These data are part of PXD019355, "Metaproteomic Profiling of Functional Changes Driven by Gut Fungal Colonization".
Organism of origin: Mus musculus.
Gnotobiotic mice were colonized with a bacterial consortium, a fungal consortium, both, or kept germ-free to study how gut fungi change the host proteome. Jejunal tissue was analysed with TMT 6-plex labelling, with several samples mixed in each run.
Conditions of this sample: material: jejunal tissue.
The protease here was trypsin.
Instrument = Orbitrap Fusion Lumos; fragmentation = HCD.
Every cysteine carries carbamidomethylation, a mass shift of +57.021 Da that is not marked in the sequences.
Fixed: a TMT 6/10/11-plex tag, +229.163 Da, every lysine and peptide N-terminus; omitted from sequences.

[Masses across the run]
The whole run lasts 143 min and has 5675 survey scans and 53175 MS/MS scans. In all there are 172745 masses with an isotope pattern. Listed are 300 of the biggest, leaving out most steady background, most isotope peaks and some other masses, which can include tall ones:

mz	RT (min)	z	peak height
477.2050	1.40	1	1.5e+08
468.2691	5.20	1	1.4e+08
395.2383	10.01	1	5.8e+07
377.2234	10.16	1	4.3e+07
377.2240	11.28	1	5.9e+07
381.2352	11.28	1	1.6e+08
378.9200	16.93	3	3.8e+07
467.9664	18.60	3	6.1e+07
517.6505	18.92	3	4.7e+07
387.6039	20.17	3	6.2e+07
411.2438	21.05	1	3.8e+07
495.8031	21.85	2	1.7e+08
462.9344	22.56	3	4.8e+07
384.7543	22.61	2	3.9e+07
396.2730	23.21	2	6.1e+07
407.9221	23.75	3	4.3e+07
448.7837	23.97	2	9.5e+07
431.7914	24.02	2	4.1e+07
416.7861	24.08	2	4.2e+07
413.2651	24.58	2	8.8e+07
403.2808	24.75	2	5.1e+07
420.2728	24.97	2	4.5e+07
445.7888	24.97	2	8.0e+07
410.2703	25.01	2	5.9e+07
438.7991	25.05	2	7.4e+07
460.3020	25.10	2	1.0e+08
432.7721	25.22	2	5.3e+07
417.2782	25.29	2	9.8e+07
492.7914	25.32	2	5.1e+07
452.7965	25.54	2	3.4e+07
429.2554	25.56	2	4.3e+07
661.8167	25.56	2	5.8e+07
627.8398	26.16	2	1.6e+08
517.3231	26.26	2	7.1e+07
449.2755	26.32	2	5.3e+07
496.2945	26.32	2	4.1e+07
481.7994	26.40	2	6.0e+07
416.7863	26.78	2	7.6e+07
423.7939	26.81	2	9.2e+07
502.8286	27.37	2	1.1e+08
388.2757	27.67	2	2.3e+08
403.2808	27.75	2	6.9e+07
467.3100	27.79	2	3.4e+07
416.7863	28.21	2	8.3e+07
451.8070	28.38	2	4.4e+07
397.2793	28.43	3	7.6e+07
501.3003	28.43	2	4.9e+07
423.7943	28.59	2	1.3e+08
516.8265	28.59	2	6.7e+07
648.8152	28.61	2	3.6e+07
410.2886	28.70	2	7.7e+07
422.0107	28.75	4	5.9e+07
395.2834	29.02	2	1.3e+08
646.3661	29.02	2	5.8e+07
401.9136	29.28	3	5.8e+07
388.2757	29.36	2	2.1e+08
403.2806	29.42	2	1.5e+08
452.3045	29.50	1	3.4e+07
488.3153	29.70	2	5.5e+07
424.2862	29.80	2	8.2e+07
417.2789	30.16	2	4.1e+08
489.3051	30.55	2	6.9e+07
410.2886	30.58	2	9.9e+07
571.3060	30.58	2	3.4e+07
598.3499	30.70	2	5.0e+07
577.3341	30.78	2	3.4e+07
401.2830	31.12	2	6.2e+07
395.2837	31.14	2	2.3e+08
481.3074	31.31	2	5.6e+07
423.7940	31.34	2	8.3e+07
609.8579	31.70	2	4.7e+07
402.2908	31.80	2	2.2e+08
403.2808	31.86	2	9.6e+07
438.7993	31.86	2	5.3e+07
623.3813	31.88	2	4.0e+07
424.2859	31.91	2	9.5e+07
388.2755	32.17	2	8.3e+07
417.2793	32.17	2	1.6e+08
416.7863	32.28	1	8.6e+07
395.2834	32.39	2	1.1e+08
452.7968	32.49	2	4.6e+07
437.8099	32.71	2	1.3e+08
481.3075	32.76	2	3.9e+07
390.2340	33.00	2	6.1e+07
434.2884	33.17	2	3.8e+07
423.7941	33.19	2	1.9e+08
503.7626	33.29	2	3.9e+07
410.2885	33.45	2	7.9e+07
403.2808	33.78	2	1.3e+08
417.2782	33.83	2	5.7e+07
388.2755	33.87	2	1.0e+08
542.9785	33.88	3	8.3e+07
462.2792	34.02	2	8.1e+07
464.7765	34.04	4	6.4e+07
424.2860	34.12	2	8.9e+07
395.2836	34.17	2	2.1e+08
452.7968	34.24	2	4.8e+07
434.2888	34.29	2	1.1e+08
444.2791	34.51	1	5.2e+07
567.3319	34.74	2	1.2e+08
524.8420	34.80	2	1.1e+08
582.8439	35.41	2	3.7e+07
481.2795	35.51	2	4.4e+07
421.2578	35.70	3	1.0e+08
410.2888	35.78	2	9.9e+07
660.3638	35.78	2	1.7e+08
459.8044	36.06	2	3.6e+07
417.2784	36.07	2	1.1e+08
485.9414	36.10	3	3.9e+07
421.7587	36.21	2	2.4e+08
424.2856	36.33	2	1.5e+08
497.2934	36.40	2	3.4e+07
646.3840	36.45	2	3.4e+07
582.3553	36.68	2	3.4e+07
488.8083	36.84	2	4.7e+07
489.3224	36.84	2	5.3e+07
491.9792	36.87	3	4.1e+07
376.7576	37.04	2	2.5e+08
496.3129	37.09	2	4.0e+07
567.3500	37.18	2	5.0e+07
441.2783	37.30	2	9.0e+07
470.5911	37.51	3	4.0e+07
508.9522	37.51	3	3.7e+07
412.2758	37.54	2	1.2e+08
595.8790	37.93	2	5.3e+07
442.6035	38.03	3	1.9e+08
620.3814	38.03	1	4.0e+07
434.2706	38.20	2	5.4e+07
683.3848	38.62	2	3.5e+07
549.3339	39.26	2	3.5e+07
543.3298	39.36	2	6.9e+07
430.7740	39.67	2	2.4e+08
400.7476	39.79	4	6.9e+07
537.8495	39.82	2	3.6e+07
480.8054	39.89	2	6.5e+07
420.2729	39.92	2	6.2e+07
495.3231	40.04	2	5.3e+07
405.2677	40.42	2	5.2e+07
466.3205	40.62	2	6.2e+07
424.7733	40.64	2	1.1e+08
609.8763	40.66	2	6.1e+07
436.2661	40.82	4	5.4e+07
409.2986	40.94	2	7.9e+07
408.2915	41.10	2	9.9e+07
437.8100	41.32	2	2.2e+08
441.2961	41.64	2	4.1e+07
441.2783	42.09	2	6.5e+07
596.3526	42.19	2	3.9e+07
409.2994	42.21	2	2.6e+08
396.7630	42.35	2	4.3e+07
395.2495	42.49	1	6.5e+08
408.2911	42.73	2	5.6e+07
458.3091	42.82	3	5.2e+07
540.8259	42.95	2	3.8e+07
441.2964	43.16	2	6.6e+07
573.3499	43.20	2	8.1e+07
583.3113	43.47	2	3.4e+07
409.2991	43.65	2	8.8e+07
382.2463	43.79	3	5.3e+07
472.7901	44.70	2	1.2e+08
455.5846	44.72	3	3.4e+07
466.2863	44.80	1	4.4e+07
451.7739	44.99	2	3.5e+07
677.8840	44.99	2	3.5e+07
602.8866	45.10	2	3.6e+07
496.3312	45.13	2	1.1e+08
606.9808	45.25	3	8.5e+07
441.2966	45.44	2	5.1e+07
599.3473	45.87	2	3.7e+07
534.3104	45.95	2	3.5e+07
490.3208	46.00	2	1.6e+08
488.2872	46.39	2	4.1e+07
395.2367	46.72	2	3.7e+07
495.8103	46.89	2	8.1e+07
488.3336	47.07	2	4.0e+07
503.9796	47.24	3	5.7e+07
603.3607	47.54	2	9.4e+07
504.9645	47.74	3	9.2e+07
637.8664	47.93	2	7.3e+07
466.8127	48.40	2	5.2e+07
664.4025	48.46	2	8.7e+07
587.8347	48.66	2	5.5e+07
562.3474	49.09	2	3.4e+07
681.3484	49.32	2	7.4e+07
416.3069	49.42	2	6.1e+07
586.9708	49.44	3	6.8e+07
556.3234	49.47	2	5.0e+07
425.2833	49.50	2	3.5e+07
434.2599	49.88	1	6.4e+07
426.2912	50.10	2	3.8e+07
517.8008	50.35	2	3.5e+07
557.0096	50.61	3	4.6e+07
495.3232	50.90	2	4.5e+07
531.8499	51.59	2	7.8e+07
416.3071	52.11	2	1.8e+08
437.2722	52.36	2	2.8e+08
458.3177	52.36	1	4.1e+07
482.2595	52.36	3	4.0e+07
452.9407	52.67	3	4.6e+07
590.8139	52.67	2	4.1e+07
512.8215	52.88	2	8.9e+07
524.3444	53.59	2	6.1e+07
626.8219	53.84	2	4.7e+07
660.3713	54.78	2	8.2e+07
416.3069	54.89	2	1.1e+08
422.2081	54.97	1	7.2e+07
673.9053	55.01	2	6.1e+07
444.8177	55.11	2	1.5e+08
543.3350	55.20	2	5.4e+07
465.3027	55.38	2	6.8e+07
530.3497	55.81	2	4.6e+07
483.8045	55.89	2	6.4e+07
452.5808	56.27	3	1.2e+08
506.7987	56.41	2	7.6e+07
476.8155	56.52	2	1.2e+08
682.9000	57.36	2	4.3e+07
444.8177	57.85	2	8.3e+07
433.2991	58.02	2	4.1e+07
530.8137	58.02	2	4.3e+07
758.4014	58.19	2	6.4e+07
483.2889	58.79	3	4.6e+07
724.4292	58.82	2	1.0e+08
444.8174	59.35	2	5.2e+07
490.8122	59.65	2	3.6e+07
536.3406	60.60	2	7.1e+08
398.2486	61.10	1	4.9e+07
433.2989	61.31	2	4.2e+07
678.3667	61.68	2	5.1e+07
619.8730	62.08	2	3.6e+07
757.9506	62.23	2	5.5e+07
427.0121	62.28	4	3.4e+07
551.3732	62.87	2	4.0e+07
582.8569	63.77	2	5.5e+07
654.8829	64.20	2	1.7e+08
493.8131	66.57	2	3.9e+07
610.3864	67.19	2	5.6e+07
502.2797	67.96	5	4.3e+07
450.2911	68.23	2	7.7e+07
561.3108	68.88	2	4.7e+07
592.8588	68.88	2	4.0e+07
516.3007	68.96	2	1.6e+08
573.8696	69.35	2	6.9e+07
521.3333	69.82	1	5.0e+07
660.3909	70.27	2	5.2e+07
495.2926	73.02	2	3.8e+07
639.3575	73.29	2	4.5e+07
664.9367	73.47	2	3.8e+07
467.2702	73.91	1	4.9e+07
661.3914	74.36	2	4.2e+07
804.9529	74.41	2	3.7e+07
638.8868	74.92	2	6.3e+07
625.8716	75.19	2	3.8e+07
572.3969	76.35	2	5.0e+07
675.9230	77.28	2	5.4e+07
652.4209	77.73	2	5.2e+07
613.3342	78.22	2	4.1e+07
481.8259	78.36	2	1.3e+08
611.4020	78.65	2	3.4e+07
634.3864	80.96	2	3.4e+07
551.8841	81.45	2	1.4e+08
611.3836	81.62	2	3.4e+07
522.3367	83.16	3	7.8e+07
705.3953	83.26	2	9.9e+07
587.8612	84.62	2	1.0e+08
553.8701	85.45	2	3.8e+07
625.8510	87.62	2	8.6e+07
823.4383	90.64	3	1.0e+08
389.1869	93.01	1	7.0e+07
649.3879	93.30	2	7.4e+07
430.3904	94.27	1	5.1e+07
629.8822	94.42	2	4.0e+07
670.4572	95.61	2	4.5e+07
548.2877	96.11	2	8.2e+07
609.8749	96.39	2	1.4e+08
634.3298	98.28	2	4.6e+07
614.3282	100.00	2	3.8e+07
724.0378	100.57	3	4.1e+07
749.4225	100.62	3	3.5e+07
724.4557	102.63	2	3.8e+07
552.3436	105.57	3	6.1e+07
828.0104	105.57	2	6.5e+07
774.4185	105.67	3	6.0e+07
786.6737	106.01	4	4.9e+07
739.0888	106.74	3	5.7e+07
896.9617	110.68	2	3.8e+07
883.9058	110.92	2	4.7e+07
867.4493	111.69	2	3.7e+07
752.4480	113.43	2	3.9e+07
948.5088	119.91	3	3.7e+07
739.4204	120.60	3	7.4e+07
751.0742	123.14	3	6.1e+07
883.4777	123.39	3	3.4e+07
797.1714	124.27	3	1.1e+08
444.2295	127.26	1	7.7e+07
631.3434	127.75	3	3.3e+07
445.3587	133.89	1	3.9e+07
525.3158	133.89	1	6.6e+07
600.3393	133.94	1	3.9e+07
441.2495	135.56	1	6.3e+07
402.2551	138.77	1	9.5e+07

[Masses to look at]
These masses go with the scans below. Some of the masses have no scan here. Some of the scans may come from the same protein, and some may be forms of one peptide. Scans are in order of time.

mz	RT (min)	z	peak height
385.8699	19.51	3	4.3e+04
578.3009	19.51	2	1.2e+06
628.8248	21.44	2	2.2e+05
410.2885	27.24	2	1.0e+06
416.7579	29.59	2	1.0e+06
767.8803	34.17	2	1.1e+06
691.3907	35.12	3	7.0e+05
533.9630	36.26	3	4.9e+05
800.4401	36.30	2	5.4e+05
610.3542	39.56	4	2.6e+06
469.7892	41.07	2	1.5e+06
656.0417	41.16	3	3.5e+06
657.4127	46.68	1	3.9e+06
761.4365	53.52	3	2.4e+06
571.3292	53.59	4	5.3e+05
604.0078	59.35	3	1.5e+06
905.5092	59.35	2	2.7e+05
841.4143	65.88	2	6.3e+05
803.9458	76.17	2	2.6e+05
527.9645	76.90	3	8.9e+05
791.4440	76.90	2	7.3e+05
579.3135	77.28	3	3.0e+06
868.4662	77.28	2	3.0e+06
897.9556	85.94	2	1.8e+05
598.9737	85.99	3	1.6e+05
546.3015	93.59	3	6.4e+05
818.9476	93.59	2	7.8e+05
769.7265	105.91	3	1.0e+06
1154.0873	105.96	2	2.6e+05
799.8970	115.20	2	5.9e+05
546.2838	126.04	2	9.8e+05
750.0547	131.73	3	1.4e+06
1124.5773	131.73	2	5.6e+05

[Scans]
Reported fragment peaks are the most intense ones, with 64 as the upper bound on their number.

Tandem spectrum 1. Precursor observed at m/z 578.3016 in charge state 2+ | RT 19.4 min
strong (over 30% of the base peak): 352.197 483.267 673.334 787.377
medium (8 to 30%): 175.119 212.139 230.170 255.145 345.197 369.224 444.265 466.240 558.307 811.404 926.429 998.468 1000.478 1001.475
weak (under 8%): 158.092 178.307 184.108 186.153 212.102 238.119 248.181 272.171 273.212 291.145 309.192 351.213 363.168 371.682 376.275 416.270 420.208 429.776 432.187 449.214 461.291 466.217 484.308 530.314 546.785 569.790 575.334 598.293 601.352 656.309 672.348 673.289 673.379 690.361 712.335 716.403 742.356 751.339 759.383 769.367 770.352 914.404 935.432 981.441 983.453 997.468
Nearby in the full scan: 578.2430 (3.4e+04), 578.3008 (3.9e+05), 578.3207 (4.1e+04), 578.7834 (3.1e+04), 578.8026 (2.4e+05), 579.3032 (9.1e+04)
Likeliest peptide: DVNDNPPR, confident
Fragment annotation:
175.119	y1
272.171	y2
369.224	y3
483.267	y4
598.293	y5
712.335	y6
811.404	y7
345.197	b1
444.265	b2
558.307	b3
673.334	b4
787.377	b5
158.092	y1-NH3
255.145	y2-NH3
351.213	y3-H2O
352.197	y3-NH3
466.240	y4-NH3
656.309	b4-NH3
769.367	b5-H2O
770.352	b5-NH3
416.270	a2
530.314	a3
759.383	a5
569.790	prec-NH3++
184.108	int(NP-CO)
212.102	int(NP)
230.170	intact tag

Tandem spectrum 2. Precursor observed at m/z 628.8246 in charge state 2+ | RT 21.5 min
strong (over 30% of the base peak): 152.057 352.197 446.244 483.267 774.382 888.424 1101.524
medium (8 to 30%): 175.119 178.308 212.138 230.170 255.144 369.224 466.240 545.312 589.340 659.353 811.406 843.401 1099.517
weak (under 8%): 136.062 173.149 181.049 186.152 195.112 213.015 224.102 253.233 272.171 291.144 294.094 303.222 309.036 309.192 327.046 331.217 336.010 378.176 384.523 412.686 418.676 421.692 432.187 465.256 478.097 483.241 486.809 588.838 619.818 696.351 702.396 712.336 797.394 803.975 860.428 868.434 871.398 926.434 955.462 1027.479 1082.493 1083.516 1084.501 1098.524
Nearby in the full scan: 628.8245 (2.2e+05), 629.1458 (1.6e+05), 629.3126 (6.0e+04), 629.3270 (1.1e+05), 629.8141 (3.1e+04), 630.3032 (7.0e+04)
Against scan 1, the neutral mass is about 101.05 Da heavier. The peaks in common include that scan's y1, y2, y3, y4, y6 and y7. Moved by the same mass: scan 1's b1 to 446.244 (b2 here), b2 to 545.312 (b3 here), b3 to 659.353 (b4 here), b4 to 774.382 (b5 here), b5 to 888.424 (b6 here).
Likeliest peptide: TDVNDNPPR, confident
Fragment annotation:
175.119	y1
272.171	y2
369.224	y3
483.267	y4
712.336	y6
811.406	y7
926.434	y8
331.217	b1
446.244	b2
545.312	b3
659.353	b4
774.382	b5
888.424	b6
255.144	y2-NH3
352.197	y3-NH3
465.256	y4-H2O
466.240	y4-NH3
871.398	b6-NH3
303.222	a1
860.428	a6
619.818	prec-H2O++
195.112	int(PP)
230.170	intact tag

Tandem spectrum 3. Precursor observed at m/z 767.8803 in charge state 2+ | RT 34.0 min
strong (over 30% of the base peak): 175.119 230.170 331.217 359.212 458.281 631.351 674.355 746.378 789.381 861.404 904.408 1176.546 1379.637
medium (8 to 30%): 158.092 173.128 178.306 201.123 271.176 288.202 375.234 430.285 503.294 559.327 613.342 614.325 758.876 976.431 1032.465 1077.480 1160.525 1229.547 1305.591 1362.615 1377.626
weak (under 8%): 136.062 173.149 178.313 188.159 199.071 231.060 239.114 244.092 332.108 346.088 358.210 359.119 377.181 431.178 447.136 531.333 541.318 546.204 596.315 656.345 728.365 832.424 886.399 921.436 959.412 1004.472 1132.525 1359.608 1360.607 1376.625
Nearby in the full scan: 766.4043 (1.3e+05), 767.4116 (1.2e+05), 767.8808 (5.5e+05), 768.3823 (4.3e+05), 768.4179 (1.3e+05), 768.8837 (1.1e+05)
Likeliest peptide: EVTDDDQQSLR, confident
Fragment annotation:
175.119	y1
288.202	y2
375.234	y3
503.294	y4
631.351	y5
746.378	y6
861.404	y7
976.431	y8
1077.480	y9
1176.546	y10
359.212	b1
458.281	b2
559.327	b3
674.355	b4
789.381	b5
904.408	b6
1032.465	b7
1160.525	b8
158.092	y1-NH3
271.176	y2-NH3
358.210	y3-NH3
613.342	y5-H2O
614.325	y5-NH3
728.365	y6-H2O
959.412	y8-NH3
541.318	b3-H2O
656.345	b4-H2O
886.399	b6-H2O
1229.547	b9-H2O
331.217	a1
430.285	a2
531.333	a3
1004.472	a7
1132.525	a8
758.876	prec-H2O++
173.128	int(VT-CO)
201.123	int(VT)
231.060	int(DD)
244.092	int(DQ)
332.108	int(TDD)
346.088	int(DDD)
359.119	int(DDQ)
431.178	int(VTDD)
447.136	int(TDDD)
230.170	intact tag

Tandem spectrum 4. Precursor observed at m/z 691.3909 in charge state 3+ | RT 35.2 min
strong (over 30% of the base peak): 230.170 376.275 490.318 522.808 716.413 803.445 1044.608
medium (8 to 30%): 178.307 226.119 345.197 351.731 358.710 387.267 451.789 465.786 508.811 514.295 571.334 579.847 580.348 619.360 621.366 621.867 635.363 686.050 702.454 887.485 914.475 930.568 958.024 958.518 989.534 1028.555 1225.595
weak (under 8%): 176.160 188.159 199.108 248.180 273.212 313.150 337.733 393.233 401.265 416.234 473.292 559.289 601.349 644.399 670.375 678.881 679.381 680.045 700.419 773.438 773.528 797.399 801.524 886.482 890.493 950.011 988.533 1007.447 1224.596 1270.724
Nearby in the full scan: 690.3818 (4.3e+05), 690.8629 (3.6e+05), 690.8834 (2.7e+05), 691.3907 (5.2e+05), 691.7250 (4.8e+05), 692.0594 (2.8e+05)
Likeliest peptide: DKVENPQSPENK, confident
Fragment annotation:
376.275	y1
490.318	y2
619.360	y3
716.413	y4
358.710	y4++
803.445	y5
1028.555	y7
345.197	b1
702.454	b2
351.731	b2++
801.524	b3
401.265	b3++
930.568	b4
465.786	b4++
1044.608	b5
522.808	b5++
571.334	b6++
635.363	b7++
678.881	b8++
473.292	y2-NH3
601.349	y3-H2O
914.475	y6-NH3
514.295	b5-NH3++
773.528	a3
226.119	int(PQ)
313.150	int(PQS)
700.419	int(KVEN)
230.170	intact tag
679.381	b8++ 13C

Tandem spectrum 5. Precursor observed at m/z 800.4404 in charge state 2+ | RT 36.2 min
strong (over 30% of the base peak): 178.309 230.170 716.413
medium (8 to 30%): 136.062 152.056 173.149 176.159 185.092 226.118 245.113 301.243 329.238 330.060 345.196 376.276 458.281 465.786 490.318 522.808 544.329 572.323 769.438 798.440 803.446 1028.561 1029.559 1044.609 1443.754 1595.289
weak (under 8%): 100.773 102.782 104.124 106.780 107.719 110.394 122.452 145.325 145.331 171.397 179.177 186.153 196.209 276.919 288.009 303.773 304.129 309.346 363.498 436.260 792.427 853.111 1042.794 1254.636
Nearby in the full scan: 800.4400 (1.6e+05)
Against scan 4, this peptide measures about 472.28 Da lighter. Shared peaks include scan 4's y1, y2, y4, y5 and y7. Shifted by that mass: that scan's b3 to 329.238 (b1 here), b4 to 458.281 (b2 here), b5 to 572.323 (b3 here).
Likeliest peptide: VENPQSPENK, confident
Fragment annotation:
376.276	y1
490.318	y2
716.413	y4
803.446	y5
1028.561	y7
329.238	b1
458.281	b2
572.323	b3
301.243	a1
544.329	a3
230.170	intact tag

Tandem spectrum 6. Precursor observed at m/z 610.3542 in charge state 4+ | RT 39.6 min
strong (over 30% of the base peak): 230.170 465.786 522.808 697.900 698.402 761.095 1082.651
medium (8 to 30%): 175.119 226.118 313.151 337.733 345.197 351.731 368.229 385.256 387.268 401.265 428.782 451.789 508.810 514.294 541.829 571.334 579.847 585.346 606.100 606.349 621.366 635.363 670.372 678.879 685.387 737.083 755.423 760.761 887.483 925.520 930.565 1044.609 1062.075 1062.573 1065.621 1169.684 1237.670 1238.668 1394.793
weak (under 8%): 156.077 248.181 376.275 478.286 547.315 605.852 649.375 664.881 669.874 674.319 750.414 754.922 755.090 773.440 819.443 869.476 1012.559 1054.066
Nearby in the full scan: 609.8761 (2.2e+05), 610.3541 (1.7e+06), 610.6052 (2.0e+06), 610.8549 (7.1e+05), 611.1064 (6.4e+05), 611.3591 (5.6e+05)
Compared with scan 4, the neutral mass is about 366.24 Da heavier. Recurring here: that scan's b3++, b4, b4++, b5, b5++, b6++, b7++ and b8++. Shifted by that mass, divided by the ion's charge: that scan's y4 to 1082.651 (y7 here), y4++ to 541.829 (y7++ here), y5 to 1169.684 (y8 here), y7 to 1394.793 (y10 here).
Likeliest peptide: DKVENPQSPENKPLR, confident
Fragment annotation:
175.119	y1
385.256	y3
428.782	y5++
1082.651	y7
541.829	y7++
1169.684	y8
585.346	y8++
649.375	y9++
1394.793	y10
697.900	y10++
754.922	y11++
819.443	y12++
345.197	b1
351.731	b2++
401.265	b3++
930.565	b4
465.786	b4++
1044.609	b5
522.808	b5++
571.334	b6++
635.363	b7++
678.879	b8++
685.387	b12+++
368.229	y3-NH3
1065.621	y7-NH3
514.294	b5-NH3++
669.874	b8-H2O++
670.372	b8-NH3++
605.852	prec-H2O++++
606.100	prec-NH3++++
226.118	int(PQ)
313.151	int(PQS)
698.402	int(PENK)
230.170	intact tag
606.349	prec-NH3++++ 13C

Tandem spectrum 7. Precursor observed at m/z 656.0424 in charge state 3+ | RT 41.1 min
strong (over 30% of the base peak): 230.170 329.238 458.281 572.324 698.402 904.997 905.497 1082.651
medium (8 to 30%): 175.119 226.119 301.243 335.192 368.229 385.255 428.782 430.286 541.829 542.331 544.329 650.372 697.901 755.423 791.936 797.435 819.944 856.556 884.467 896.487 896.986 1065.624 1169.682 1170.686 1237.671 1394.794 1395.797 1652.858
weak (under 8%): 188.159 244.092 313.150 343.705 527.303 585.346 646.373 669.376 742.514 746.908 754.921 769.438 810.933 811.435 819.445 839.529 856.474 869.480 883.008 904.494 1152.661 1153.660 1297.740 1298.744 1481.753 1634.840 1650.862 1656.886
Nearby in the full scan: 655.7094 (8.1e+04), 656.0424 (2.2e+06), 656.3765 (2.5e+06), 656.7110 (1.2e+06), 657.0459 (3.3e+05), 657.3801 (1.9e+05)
Compared with scan 5, this peptide measures about 366.24 Da heavier. The peaks in common include scan 5's b1, b2 and b3. Shifted by that mass: that scan's y1 to 742.514 (y4 here), y2 to 856.556 (y5 here), y4 to 1082.651 (y7 here), y5 to 1169.682 (y8 here), y7 to 1394.794 (y10 here).
Likeliest peptide: VENPQSPENKPLR, confident
Fragment annotation:
175.119	y1
385.255	y3
742.514	y4
856.556	y5
428.782	y5++
1082.651	y7
541.829	y7++
1169.682	y8
585.346	y8++
1297.740	y9
1394.794	y10
697.901	y10++
754.921	y11++
819.445	y12++
329.238	b1
458.281	b2
572.324	b3
669.376	b4
797.435	b5
884.467	b6
368.229	y3-NH3
839.529	y5-NH3
1065.624	y7-NH3
1152.661	y8-NH3
810.933	y12-NH3++
301.243	a1
430.286	a2
544.329	a3
769.438	a5
856.474	a6
650.372	prec-NH3+++
226.119	int(PQ)
244.092	int(EN)
313.150	int(PQS)
698.402	int(PENK)
230.170	intact tag
542.331	y7++ 13C
811.435	y12-NH3++ 13C
1153.660	y8-NH3 13C
1170.686	y8 13C
1298.744	y9 13C
1395.797	y10 13C

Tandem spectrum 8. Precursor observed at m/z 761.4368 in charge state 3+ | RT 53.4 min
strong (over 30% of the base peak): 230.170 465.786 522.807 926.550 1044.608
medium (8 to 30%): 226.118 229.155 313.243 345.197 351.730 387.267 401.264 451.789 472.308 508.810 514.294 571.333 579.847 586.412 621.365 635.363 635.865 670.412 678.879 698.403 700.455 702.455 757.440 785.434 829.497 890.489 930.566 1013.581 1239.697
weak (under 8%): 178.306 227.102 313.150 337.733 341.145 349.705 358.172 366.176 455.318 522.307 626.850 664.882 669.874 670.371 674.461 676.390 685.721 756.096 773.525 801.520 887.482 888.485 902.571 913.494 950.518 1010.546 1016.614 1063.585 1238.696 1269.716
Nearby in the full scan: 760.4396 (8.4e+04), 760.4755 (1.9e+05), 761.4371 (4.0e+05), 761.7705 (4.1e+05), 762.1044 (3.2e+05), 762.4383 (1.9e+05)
Against scan 6, the neutral mass is about 156.10 Da lighter. Recurring here: that scan's b3++, b4, b4++, b5, b5++, b6++, b7++ and b8++. Shifted by that mass: scan 6's y3 to 229.155 (y2 here), y7 to 926.550 (y6 here), y8 to 1013.581 (y7 here), y10 to 1238.696 (y9 here).
Likeliest peptide: DKVENPQSPENKPL, confident
Fragment annotation:
229.155	y2
586.412	y3
700.455	y4
829.497	y5
926.550	y6
1013.581	y7
1238.696	y9
345.197	b1
702.455	b2
351.730	b2++
801.520	b3
401.264	b3++
930.566	b4
465.786	b4++
1044.608	b5
522.807	b5++
571.333	b6++
1269.716	b7
635.363	b7++
678.879	b8++
514.294	b5-NH3++
626.850	b7-NH3++
669.874	b8-H2O++
670.371	b8-NH3++
674.461	a2
773.525	a3
902.571	a4
1016.614	a5
226.118	int(PQ)
227.102	int(PE)
313.150	int(PQS)
341.145	int(ENP)
455.318	int(KP)
472.308	int(NK)
698.403	int(PENK)
230.170	intact tag
635.865	b7++ 13C
1239.697	y9 13C

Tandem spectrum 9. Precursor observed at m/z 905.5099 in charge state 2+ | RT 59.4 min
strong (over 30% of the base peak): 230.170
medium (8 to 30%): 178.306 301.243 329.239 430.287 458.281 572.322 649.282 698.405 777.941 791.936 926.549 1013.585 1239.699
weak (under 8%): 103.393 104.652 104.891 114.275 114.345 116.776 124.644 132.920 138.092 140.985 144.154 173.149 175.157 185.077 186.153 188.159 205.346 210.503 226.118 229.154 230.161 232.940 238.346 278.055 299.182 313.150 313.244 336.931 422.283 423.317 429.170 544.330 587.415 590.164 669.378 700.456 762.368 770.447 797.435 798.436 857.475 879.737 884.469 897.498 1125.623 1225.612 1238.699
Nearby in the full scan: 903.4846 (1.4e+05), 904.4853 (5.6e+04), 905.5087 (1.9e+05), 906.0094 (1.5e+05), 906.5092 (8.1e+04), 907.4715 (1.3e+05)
Compared with scan 7, the neutral mass is about 156.10 Da lighter. Recurring here: that scan's b1, b2, b3, b4, b5 and b6. Shifted by that mass: that scan's y3 to 229.154 (y2 here), y5 to 700.456 (y4 here), y7 to 926.549 (y6 here), y8 to 1013.585 (y7 here), y10 to 1238.699 (y9 here).
Likeliest peptide: VENPQSPENKPL, confident
Fragment annotation:
229.154	y2
700.456	y4
926.549	y6
1013.585	y7
1238.699	y9
329.239	b1
458.281	b2
572.322	b3
669.378	b4
797.435	b5
884.469	b6
301.243	a1
430.287	a2
544.330	a3
313.150	int(PQS)
698.405	int(PENK)
230.170	intact tag
1239.699	y9 13C

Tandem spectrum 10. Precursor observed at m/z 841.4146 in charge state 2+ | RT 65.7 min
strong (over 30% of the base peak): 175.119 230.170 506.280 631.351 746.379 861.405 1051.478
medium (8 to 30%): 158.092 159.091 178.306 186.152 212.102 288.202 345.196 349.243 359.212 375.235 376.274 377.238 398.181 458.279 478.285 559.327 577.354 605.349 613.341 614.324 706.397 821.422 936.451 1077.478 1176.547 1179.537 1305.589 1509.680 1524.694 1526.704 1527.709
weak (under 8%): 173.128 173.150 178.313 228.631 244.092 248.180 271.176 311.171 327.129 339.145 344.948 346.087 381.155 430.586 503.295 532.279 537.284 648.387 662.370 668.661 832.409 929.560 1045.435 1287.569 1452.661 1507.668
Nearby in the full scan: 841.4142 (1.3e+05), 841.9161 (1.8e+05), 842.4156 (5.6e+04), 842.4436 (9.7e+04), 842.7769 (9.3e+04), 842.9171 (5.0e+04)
Relative to scan 3, this peptide measures about 147.07 Da heavier. Recurring here: that scan's y2, y3, y4, y5, y6, y7, y9 and y10. Moved by the same mass: that scan's b1 to 506.280 (b2 here), b2 to 605.349 (b3 here), b3 to 706.397 (b4 here), b4 to 821.422 (b5 here), b5 to 936.451 (b6 here).
Likeliest peptide: FEVTDDDQQSLR, confident
Fragment annotation:
175.119	y1
288.202	y2
375.235	y3
503.295	y4
631.351	y5
746.379	y6
861.405	y7
1077.478	y9
1176.547	y10
1305.589	y11
377.238	b1
506.280	b2
605.349	b3
706.397	b4
821.422	b5
936.451	b6
1051.478	b7
1179.537	b8
158.092	y1-NH3
271.176	y2-NH3
613.341	y5-H2O
614.324	y5-NH3
1287.569	y11-H2O
349.243	a1
478.285	a2
577.354	a3
832.409	prec-H2O++
244.092	int(DQ)
346.087	int(DDD)
230.170	intact tag

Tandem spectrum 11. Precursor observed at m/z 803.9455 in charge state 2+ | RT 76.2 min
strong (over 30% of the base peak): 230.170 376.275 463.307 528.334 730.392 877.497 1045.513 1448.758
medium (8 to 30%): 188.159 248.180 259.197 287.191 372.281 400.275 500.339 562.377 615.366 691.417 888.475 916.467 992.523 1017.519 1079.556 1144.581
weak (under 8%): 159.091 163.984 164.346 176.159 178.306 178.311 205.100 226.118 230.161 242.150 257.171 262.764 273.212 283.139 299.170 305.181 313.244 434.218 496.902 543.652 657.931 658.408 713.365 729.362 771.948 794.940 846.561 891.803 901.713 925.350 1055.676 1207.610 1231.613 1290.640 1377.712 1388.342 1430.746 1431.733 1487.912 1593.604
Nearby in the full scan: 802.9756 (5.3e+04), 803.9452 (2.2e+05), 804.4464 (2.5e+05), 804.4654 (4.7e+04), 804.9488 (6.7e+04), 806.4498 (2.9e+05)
Likeliest peptide: GLQSDWEVSK, confident
Fragment annotation:
376.275	y1
463.307	y2
562.377	y3
691.417	y4
877.497	y5
992.523	y6
1079.556	y7
1207.610	y8
287.191	b1
400.275	b2
528.334	b3
615.366	b4
730.392	b5
916.467	b6
1045.513	b7
1144.581	b8
1231.613	b9
713.365	b5-NH3
259.197	a1
372.281	a2
500.339	a3
888.475	a6
1017.519	a7
794.940	prec-H2O++
242.150	int(LQ)
159.091	imm W
230.170	intact tag

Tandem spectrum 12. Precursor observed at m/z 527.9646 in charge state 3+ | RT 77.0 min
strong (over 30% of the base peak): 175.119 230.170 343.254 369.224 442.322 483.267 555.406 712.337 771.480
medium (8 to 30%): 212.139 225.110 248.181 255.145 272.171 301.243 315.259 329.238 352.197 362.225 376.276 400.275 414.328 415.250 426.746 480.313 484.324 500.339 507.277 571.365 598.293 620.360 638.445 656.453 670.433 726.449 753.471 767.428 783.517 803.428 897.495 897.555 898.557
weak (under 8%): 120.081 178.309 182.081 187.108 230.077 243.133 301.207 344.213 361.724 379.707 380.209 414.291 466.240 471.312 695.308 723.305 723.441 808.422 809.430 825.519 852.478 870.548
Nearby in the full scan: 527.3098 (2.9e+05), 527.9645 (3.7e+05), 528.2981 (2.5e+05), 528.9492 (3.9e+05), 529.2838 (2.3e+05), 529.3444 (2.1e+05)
Relative to scan 2, the neutral mass is about 325.24 Da heavier. The peaks in common include scan 2's y1, y2, y3, y4 and y6. Shifted by that mass: that scan's b1 to 656.453 (b4 here), b2 to 771.480 (b5 here), b3 to 870.548 (b6 here).
Likeliest peptide: LVLTDVNDNPPR, confident
Fragment annotation:
175.119	y1
272.171	y2
369.224	y3
483.267	y4
598.293	y5
712.337	y6
343.254	b1
442.322	b2
555.406	b3
656.453	b4
771.480	b5
870.548	b6
255.145	y2-NH3
352.197	y3-NH3
466.240	y4-NH3
695.308	y6-NH3
638.445	b4-H2O
753.471	b5-H2O
315.259	a1
414.328	a2
230.077	int(ND)
230.170	intact tag

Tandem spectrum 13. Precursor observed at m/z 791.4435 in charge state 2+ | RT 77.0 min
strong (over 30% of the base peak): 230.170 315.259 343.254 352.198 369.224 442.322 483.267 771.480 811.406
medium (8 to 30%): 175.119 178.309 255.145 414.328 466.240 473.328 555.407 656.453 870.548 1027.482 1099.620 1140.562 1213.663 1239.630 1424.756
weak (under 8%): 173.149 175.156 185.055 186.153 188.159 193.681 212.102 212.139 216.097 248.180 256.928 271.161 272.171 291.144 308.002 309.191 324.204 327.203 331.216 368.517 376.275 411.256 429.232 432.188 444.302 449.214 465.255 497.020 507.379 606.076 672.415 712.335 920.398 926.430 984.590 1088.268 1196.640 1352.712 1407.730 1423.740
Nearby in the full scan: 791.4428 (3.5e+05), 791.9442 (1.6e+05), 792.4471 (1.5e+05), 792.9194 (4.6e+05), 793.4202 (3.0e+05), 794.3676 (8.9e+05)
Same neutral mass as scan 12, at another charge and at about the same time. The peaks in common include that scan's b4, b5, b6, y1, y2, y3, y4 and y6.
Likeliest peptide: LVLTDVNDNPPR, confident
Fragment annotation:
175.119	y1
272.171	y2
369.224	y3
483.267	y4
712.335	y6
811.406	y7
926.430	y8
1027.482	y9
1140.562	y10
1239.630	y11
343.254	b1
442.322	b2
555.407	b3
656.453	b4
771.480	b5
870.548	b6
984.590	b7
1099.620	b8
1213.663	b9
255.145	y2-NH3
352.198	y3-NH3
465.255	y4-H2O
466.240	y4-NH3
1196.640	b9-NH3
315.259	a1
414.328	a2
212.102	int(NP)
429.232	int(VLTD)
230.170	intact tag

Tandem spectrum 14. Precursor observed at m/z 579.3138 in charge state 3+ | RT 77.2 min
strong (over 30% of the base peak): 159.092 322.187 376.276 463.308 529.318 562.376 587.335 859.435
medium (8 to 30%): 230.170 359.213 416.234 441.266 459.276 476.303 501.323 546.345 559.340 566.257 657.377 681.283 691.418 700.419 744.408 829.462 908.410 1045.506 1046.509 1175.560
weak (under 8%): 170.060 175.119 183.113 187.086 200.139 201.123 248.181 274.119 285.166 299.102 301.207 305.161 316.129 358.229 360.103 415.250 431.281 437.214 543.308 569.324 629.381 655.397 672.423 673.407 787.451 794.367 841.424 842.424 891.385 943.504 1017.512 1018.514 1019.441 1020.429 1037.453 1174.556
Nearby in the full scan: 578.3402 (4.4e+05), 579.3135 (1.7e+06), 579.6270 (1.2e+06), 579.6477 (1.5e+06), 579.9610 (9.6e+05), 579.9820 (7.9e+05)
Compared with scan 11, the neutral mass is about 129.04 Da heavier. Recurring here: that scan's y1, y2, y3 and y4. Moved by the same mass: that scan's b1 to 416.234 (b2 here), b2 to 529.318 (b3 here), b3 to 657.377 (b4 here), b4 to 744.408 (b5 here), b5 to 859.435 (b6 here).
Likeliest peptide: EGLQSDWEVSK, confident
Fragment annotation:
376.276	y1
463.308	y2
562.376	y3
691.418	y4
359.213	b1
416.234	b2
529.318	b3
657.377	b4
744.408	b5
859.435	b6
1045.506	b7
1174.556	b8
673.407	y4-H2O
841.424	b6-H2O
501.323	a3
629.381	a4
316.129	int(WE)
159.092	imm W
230.170	intact tag
842.424	b6-H2O 13C
1046.509	b7 13C
1175.560	b8 13C
Looks chimeric with: AGTQIENIDEDFR [z=3] - y1 175.119, y2 322.187, b2 358.229, y3 437.214, b3 459.276, y4 566.257, b4 587.335, y5 681.283, b5 700.419, y6 794.367, b6 829.462, y7 908.410, b7 943.504, y8 1037.453

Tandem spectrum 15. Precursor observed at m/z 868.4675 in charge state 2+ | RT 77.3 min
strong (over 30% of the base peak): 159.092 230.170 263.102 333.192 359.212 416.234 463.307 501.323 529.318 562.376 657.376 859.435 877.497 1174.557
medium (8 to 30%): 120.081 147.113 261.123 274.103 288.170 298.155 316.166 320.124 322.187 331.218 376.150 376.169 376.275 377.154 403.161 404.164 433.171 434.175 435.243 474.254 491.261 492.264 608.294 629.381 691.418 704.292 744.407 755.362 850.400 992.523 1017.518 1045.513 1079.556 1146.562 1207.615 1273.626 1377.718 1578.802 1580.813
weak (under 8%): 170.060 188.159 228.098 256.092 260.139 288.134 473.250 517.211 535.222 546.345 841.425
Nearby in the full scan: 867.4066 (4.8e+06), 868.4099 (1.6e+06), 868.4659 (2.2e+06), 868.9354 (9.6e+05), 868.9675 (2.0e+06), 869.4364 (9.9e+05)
Same neutral mass as scan 14, at another charge and at about the same time. The peaks in common include scan 14's b5, b6, b7, b8, y1, y2, y3 and y4.
Likeliest peptide: EGLQSDWEVSK, confident
Fragment annotation:
376.275	y1
463.307	y2
562.376	y3
691.418	y4
877.497	y5
992.523	y6
1079.556	y7
1207.615	y8
1377.718	y10
359.212	b1
416.234	b2
529.318	b3
657.376	b4
744.407	b5
859.435	b6
1045.513	b7
1174.557	b8
1273.626	b9
841.425	b6-H2O
331.218	a1
501.323	a3
629.381	a4
1017.518	a7
1146.562	a8
159.092	imm W
230.170	intact tag

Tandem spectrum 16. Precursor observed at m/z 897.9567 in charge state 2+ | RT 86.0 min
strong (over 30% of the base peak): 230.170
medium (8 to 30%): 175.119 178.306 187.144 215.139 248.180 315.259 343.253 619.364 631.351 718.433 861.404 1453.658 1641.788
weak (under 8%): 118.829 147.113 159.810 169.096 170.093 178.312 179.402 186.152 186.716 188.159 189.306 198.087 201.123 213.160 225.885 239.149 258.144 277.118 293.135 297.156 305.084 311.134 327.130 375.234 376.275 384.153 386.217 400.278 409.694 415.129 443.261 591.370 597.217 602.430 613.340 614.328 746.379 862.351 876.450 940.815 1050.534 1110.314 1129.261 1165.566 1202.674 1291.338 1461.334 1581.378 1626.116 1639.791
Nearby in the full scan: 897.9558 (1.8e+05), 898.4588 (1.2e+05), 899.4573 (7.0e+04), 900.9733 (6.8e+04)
Relative to scan 10, the neutral mass is about 113.08 Da heavier. The peaks in common include scan 10's y1, y3, y5, y6 and y7. Moved by the same mass: that scan's b2 to 619.364 (b3 here), b3 to 718.433 (b4 here).
Likeliest peptide: IFEVTDDDQQSLR, confident
Fragment annotation:
175.119	y1
375.234	y3
631.351	y5
746.379	y6
861.404	y7
343.253	b1
619.364	b3
718.433	b4
613.340	y5-H2O
614.328	y5-NH3
315.259	a1
591.370	a3
230.170	intact tag

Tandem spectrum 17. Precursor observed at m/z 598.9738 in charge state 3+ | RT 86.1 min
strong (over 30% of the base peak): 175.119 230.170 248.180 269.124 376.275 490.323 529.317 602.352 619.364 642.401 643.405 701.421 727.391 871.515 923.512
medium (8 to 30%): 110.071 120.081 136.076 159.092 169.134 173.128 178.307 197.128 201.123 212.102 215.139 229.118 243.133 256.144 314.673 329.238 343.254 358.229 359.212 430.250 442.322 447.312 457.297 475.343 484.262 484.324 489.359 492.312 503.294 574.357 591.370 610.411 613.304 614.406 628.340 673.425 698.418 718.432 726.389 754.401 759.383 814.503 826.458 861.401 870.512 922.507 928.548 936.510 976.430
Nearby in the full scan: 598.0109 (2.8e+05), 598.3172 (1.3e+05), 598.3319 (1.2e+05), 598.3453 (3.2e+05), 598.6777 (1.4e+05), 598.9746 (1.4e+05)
Same neutral mass as scan 16, at another charge and at about the same time. Recurring here: scan 16's b1, b3, b4, y1 and y7.
Likeliest peptide: IFEVTDDDQQSLR, probable
Fragment annotation:
175.119	y1
503.294	y4
861.401	y7
976.430	y8
343.254	b1
490.323	b2
619.364	b3
718.432	b4
591.370	a3
120.081	imm F
230.170	intact tag

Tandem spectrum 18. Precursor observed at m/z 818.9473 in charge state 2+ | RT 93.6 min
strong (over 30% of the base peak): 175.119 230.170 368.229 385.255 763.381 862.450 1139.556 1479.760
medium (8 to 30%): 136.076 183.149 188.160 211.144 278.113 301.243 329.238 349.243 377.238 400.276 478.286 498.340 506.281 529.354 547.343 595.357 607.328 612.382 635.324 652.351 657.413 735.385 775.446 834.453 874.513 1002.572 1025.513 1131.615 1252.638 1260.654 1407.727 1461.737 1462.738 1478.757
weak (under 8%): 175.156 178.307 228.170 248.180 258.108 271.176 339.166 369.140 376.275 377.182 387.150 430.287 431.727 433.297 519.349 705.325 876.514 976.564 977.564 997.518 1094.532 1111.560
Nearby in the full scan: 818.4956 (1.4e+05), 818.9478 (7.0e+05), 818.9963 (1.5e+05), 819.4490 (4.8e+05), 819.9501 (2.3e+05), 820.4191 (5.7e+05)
Likeliest peptide: FEEQVYNIPIR, confident
Fragment annotation:
175.119	y1
385.255	y3
498.340	y4
612.382	y5
775.446	y6
874.513	y7
1002.572	y8
1131.615	y9
1260.654	y10
377.238	b1
506.281	b2
635.324	b3
763.381	b4
862.450	b5
1025.513	b6
1139.556	b7
1252.638	b8
271.176	y2-NH3
368.229	y3-NH3
595.357	y5-NH3
349.243	a1
478.286	a2
607.328	a3
735.385	a4
834.453	a5
997.518	a6
1111.560	a7
183.149	int(IP-CO)
211.144	int(IP)
258.108	int(EQ)
278.113	int(YN)
369.140	int(EEQ-H2O)
377.182	int(VYN)
387.150	int(EEQ)
136.076	imm Y
230.170	intact tag

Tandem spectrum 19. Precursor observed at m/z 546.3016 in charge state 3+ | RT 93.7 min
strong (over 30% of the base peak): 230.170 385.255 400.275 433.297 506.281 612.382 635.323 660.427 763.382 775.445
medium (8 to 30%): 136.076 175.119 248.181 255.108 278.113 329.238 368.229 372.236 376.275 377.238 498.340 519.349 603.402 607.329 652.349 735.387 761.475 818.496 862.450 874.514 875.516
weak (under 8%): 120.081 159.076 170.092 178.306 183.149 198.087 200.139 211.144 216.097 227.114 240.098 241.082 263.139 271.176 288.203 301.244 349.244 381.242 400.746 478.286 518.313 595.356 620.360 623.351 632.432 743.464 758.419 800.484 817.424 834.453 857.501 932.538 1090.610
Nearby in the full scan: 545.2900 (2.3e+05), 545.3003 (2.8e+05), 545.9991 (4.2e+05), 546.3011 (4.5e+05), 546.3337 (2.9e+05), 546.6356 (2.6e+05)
The same neutral mass as scan 18, in a different charge state and at about the same time. The peaks in common include scan 18's b4, b5, y1, y3, y4, y5, y6 and y7.
Likeliest peptide: FEEQVYNIPIR, confident
Fragment annotation:
175.119	y1
288.203	y2
385.255	y3
498.340	y4
612.382	y5
775.445	y6
874.514	y7
377.238	b1
506.281	b2
635.323	b3
763.382	b4
862.450	b5
271.176	y2-NH3
368.229	y3-NH3
595.356	y5-NH3
758.419	y6-NH3
349.244	a1
478.286	a2
607.329	a3
735.387	a4
834.453	a5
183.149	int(IP-CO)
211.144	int(IP)
263.139	int(VY)
278.113	int(YN)
120.081	imm F
136.076	imm Y
230.170	intact tag

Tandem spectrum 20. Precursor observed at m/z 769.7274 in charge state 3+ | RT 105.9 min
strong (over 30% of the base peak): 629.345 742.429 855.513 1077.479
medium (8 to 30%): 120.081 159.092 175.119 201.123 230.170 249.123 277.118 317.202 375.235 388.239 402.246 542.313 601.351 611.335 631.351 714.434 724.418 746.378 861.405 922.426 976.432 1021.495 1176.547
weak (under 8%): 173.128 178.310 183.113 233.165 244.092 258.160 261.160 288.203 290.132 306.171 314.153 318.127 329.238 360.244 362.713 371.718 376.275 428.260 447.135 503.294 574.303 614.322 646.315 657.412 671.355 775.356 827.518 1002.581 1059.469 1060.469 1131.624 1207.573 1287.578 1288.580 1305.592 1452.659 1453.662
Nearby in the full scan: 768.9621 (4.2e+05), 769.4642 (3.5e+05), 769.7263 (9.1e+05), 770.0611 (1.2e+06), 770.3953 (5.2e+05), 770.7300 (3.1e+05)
Against scan 17, the neutral mass is about 512.26 Da heavier. Recurring here: that scan's y1, y4, y7 and y8. Shifted by that mass: that scan's b1 to 855.513 (b7 here), b2 to 1002.581 (b8 here), b3 to 1131.624 (b9 here).
Likeliest peptide: SAPGSLIFEVTDDDQQSLR, confident
Fragment annotation:
175.119	y1
288.203	y2
375.235	y3
503.294	y4
631.351	y5
746.378	y6
861.405	y7
976.432	y8
1077.479	y9
1176.547	y10
1305.592	y11
1452.659	y12
317.202	b1
388.239	b2
542.313	b4
629.345	b5
742.429	b6
855.513	b7
1002.581	b8
1131.624	b9
614.322	y5-NH3
1059.469	y9-H2O
1287.578	y11-H2O
611.335	b5-H2O
724.418	b6-H2O
360.244	a2
601.351	a5
714.434	a6
827.518	a7
173.128	int(SL-CO)
183.113	int(SL-H2O)
201.123	int(SL)
233.165	int(IF-CO)
244.092	int(DQ)
249.123	int(FE-CO)
261.160	int(IF)
277.118	int(FE)
447.135	int(TDDD)
120.081	imm F
230.170	intact tag
1060.469	y9-H2O 13C
1288.580	y11-H2O 13C
1453.662	y12 13C

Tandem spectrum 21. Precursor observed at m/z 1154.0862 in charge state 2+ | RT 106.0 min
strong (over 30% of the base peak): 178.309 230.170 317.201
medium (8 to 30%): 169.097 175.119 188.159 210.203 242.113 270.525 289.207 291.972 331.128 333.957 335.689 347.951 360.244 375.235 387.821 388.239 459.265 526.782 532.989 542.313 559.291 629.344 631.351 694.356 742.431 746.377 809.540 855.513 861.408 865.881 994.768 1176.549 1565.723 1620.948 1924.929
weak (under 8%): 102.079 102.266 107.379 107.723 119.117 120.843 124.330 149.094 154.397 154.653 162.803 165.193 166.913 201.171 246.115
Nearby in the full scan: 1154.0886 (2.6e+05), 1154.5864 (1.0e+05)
The same neutral mass as scan 20, at another charge and at about the same time. Recurring here: scan 20's b6, b7, y1, y3, y5, y6, y7 and y10.
Likeliest peptide: SAPGSLIFEVTDDDQQSLR, confident
Fragment annotation:
175.119	y1
375.235	y3
631.351	y5
746.377	y6
861.408	y7
1176.549	y10
317.201	b1
388.239	b2
542.313	b4
629.344	b5
742.431	b6
855.513	b7
289.207	a1
360.244	a2
242.113	int(PGS)
230.170	intact tag

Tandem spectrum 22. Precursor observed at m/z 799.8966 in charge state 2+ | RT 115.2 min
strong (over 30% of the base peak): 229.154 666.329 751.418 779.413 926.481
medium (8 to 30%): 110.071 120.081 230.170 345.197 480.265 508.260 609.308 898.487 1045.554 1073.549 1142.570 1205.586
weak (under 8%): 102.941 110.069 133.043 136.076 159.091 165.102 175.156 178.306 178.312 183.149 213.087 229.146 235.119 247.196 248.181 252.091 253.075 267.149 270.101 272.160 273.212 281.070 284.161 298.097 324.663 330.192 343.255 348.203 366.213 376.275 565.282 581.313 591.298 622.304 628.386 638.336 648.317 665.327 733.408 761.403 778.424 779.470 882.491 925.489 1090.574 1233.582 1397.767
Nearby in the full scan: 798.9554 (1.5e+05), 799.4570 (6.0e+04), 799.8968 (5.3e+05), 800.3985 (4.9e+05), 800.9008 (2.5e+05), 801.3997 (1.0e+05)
Likeliest peptide: DYTGLFFCHPL, confident
Fragment annotation:
229.154	y2
366.213	y3
345.197	b1
508.260	b2
609.308	b3
666.329	b4
779.413	b5
926.481	b6
1073.549	b7
1233.582	b8
348.203	y3-H2O
591.298	b3-H2O
648.317	b4-H2O
761.403	b5-H2O
480.265	a2
581.313	a3
638.336	a4
751.418	a5
898.487	a6
1045.554	a7
1205.586	a8
235.119	int(HP)
270.101	int(CH-CO)
272.160	int(TGL)
298.097	int(CH)
110.071	imm H
120.081	imm F
133.043	imm C(cam)
136.076	imm Y
230.170	intact tag

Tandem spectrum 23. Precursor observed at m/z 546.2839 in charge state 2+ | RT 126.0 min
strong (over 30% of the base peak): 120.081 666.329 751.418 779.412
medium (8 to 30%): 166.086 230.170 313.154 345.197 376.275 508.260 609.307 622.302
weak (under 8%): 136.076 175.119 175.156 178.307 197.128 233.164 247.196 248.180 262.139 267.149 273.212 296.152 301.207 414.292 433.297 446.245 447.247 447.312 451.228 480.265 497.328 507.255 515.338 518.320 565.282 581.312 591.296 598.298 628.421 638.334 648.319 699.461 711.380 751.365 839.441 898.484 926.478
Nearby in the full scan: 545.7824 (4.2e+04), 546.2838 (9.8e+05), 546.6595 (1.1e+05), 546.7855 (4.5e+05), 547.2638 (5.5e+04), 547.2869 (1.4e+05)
Compared with scan 22, the neutral mass is about 507.23 Da lighter. Recurring here: that scan's b1, b2, b3, b4, b5 and b6.
Likeliest peptide: DYTGLFF, confident
Fragment annotation:
166.086	y1
313.154	y2
345.197	b1
508.260	b2
609.307	b3
666.329	b4
779.412	b5
926.478	b6
591.296	b3-H2O
648.319	b4-H2O
480.265	a2
581.312	a3
638.334	a4
751.418	a5
898.484	a6
120.081	imm F
136.076	imm Y
230.170	intact tag

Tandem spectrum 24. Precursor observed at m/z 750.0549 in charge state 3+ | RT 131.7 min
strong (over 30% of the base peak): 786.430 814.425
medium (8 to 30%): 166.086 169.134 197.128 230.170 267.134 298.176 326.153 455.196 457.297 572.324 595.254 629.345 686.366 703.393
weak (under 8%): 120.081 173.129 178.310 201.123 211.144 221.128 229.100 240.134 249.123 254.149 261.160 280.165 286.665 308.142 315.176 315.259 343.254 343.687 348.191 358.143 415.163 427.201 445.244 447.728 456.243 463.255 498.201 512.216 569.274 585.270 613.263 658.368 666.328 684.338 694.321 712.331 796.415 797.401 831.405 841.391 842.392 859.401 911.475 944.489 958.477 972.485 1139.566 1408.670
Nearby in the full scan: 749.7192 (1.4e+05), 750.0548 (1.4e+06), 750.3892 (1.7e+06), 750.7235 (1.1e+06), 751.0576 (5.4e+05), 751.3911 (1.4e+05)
Likeliest peptide: INDGGQPPMEGTVFLPVTF, confident
Fragment annotation:
166.086	y1
267.134	y2
463.255	y4
343.254	b1
457.297	b2
572.324	b3
629.345	b4
686.366	b5
814.425	b6
911.475	b7
1139.566	b9
249.123	y2-H2O
348.191	y3-H2O
445.244	y4-H2O
796.415	b6-H2O
797.401	b6-NH3
1408.670	b12-H2O
315.259	a1
658.368	a5
786.430	a6
169.134	int(PV-CO)
173.129	int(TV-CO)
197.128	int(PV)
201.123	int(TV)
211.144	int(LP)
229.100	int(PM)
261.160	int(FL)
280.165	int(PVT-H2O)
298.176	int(PVT)
326.153	int(PPM)
358.143	int(PME)
415.163	int(PMEG)
455.196	int(PPME)
512.216	int(PPMEG)
613.263	int(PPMEGT)
120.081	imm F
230.170	intact tag

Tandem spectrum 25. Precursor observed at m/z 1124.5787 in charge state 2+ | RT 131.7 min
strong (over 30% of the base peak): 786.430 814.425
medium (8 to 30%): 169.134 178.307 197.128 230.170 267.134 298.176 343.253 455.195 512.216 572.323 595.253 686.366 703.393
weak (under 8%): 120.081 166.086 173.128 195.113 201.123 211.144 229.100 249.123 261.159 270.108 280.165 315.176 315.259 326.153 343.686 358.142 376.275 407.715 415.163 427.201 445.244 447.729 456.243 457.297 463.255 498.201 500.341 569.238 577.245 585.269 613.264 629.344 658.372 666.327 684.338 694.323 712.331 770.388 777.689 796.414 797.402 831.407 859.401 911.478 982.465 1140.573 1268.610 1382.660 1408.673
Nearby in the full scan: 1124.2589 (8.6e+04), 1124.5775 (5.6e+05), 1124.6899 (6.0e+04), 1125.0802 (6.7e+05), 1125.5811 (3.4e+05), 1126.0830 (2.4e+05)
The same neutral mass as scan 24, at another charge and at about the same time. The peaks in common include scan 24's b3, b4, b5, b6, b7, y1, y2 and y4.
Likeliest peptide: INDGGQPPMEGTVFLPVTF, confident
Fragment annotation:
166.086	y1
267.134	y2
463.255	y4
343.253	b1
457.297	b2
572.323	b3
629.344	b4
686.366	b5
814.425	b6
911.478	b7
1268.610	b10
249.123	y2-H2O
445.244	y4-H2O
796.414	b6-H2O
797.402	b6-NH3
1408.673	b12-H2O
315.259	a1
658.372	a5
786.430	a6
169.134	int(PV-CO)
173.128	int(TV-CO)
195.113	int(PP)
197.128	int(PV)
201.123	int(TV)
211.144	int(LP)
229.100	int(PM)
261.159	int(FL)
280.165	int(PVT-H2O)
298.176	int(PVT)
326.153	int(PPM)
358.142	int(PME)
415.163	int(PMEG)
455.195	int(PPME)
512.216	int(PPMEG)
613.264	int(PPMEGT)
120.081	imm F
230.170	intact tag

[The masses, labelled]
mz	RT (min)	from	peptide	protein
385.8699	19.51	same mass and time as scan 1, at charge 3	DVNDNPPR	Cdh17 (or a close relative)
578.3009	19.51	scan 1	DVNDNPPR	Cdh17 (or a close relative)
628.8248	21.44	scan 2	TDVNDNPPR	Cdh17 (or a close relative)
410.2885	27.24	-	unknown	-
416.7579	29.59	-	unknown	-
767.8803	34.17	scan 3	EVTDDDQQSLR	Cdh17
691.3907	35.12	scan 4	DKVENPQSPENK	Cdh17
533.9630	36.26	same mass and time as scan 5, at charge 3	VENPQSPENK	Cdh17
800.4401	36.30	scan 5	VENPQSPENK	Cdh17
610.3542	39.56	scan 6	DKVENPQSPENKPLR	Cdh17
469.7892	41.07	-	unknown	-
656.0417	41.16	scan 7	VENPQSPENKPLR	Cdh17
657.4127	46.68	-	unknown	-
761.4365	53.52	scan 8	DKVENPQSPENKPL	Cdh17
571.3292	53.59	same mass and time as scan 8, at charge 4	DKVENPQSPENKPL	Cdh17
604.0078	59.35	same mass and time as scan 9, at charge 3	VENPQSPENKPL	Cdh17
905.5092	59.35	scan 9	VENPQSPENKPL	Cdh17
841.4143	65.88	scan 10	FEVTDDDQQSLR	Cdh17
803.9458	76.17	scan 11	GLQSDWEVSK	Cdh17
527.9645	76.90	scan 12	LVLTDVNDNPPR	Cdh17
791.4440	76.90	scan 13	LVLTDVNDNPPR	Cdh17
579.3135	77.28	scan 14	EGLQSDWEVSK	Cdh17
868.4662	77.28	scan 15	EGLQSDWEVSK	Cdh17
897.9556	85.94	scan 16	IFEVTDDDQQSLR	Cdh17
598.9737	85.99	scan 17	IFEVTDDDQQSLR	Cdh17
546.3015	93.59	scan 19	FEEQVYNIPIR	Cdh17
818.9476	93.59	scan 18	FEEQVYNIPIR	Cdh17
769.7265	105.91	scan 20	SAPGSLIFEVTDDDQQSLR	Cdh17
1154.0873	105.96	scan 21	SAPGSLIFEVTDDDQQSLR	Cdh17
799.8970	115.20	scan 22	DYTGLFFCHPL	Cdh17
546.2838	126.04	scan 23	DYTGLFF	Cdh17
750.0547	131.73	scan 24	INDGGQPPMEGTVFLPVTF	Cdh17
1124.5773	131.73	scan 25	INDGGQPPMEGTVFLPVTF	Cdh17

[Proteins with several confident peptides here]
- Scans 1, 2, 3, 4, 5, 6, 7, 8, 9, 10, 11, 12, 13, 14, 15, 16, 17, 18, 19, 20, 21, 22, 23, 24 and 25: 19 peptides of Cadherin-17 (Cdh17, Q9R100). These scans cover residues 654-665, 669-698, 709-719, 734-763 and 812-826 of its 827 residues. 2 of the peptides could also come from a close relative.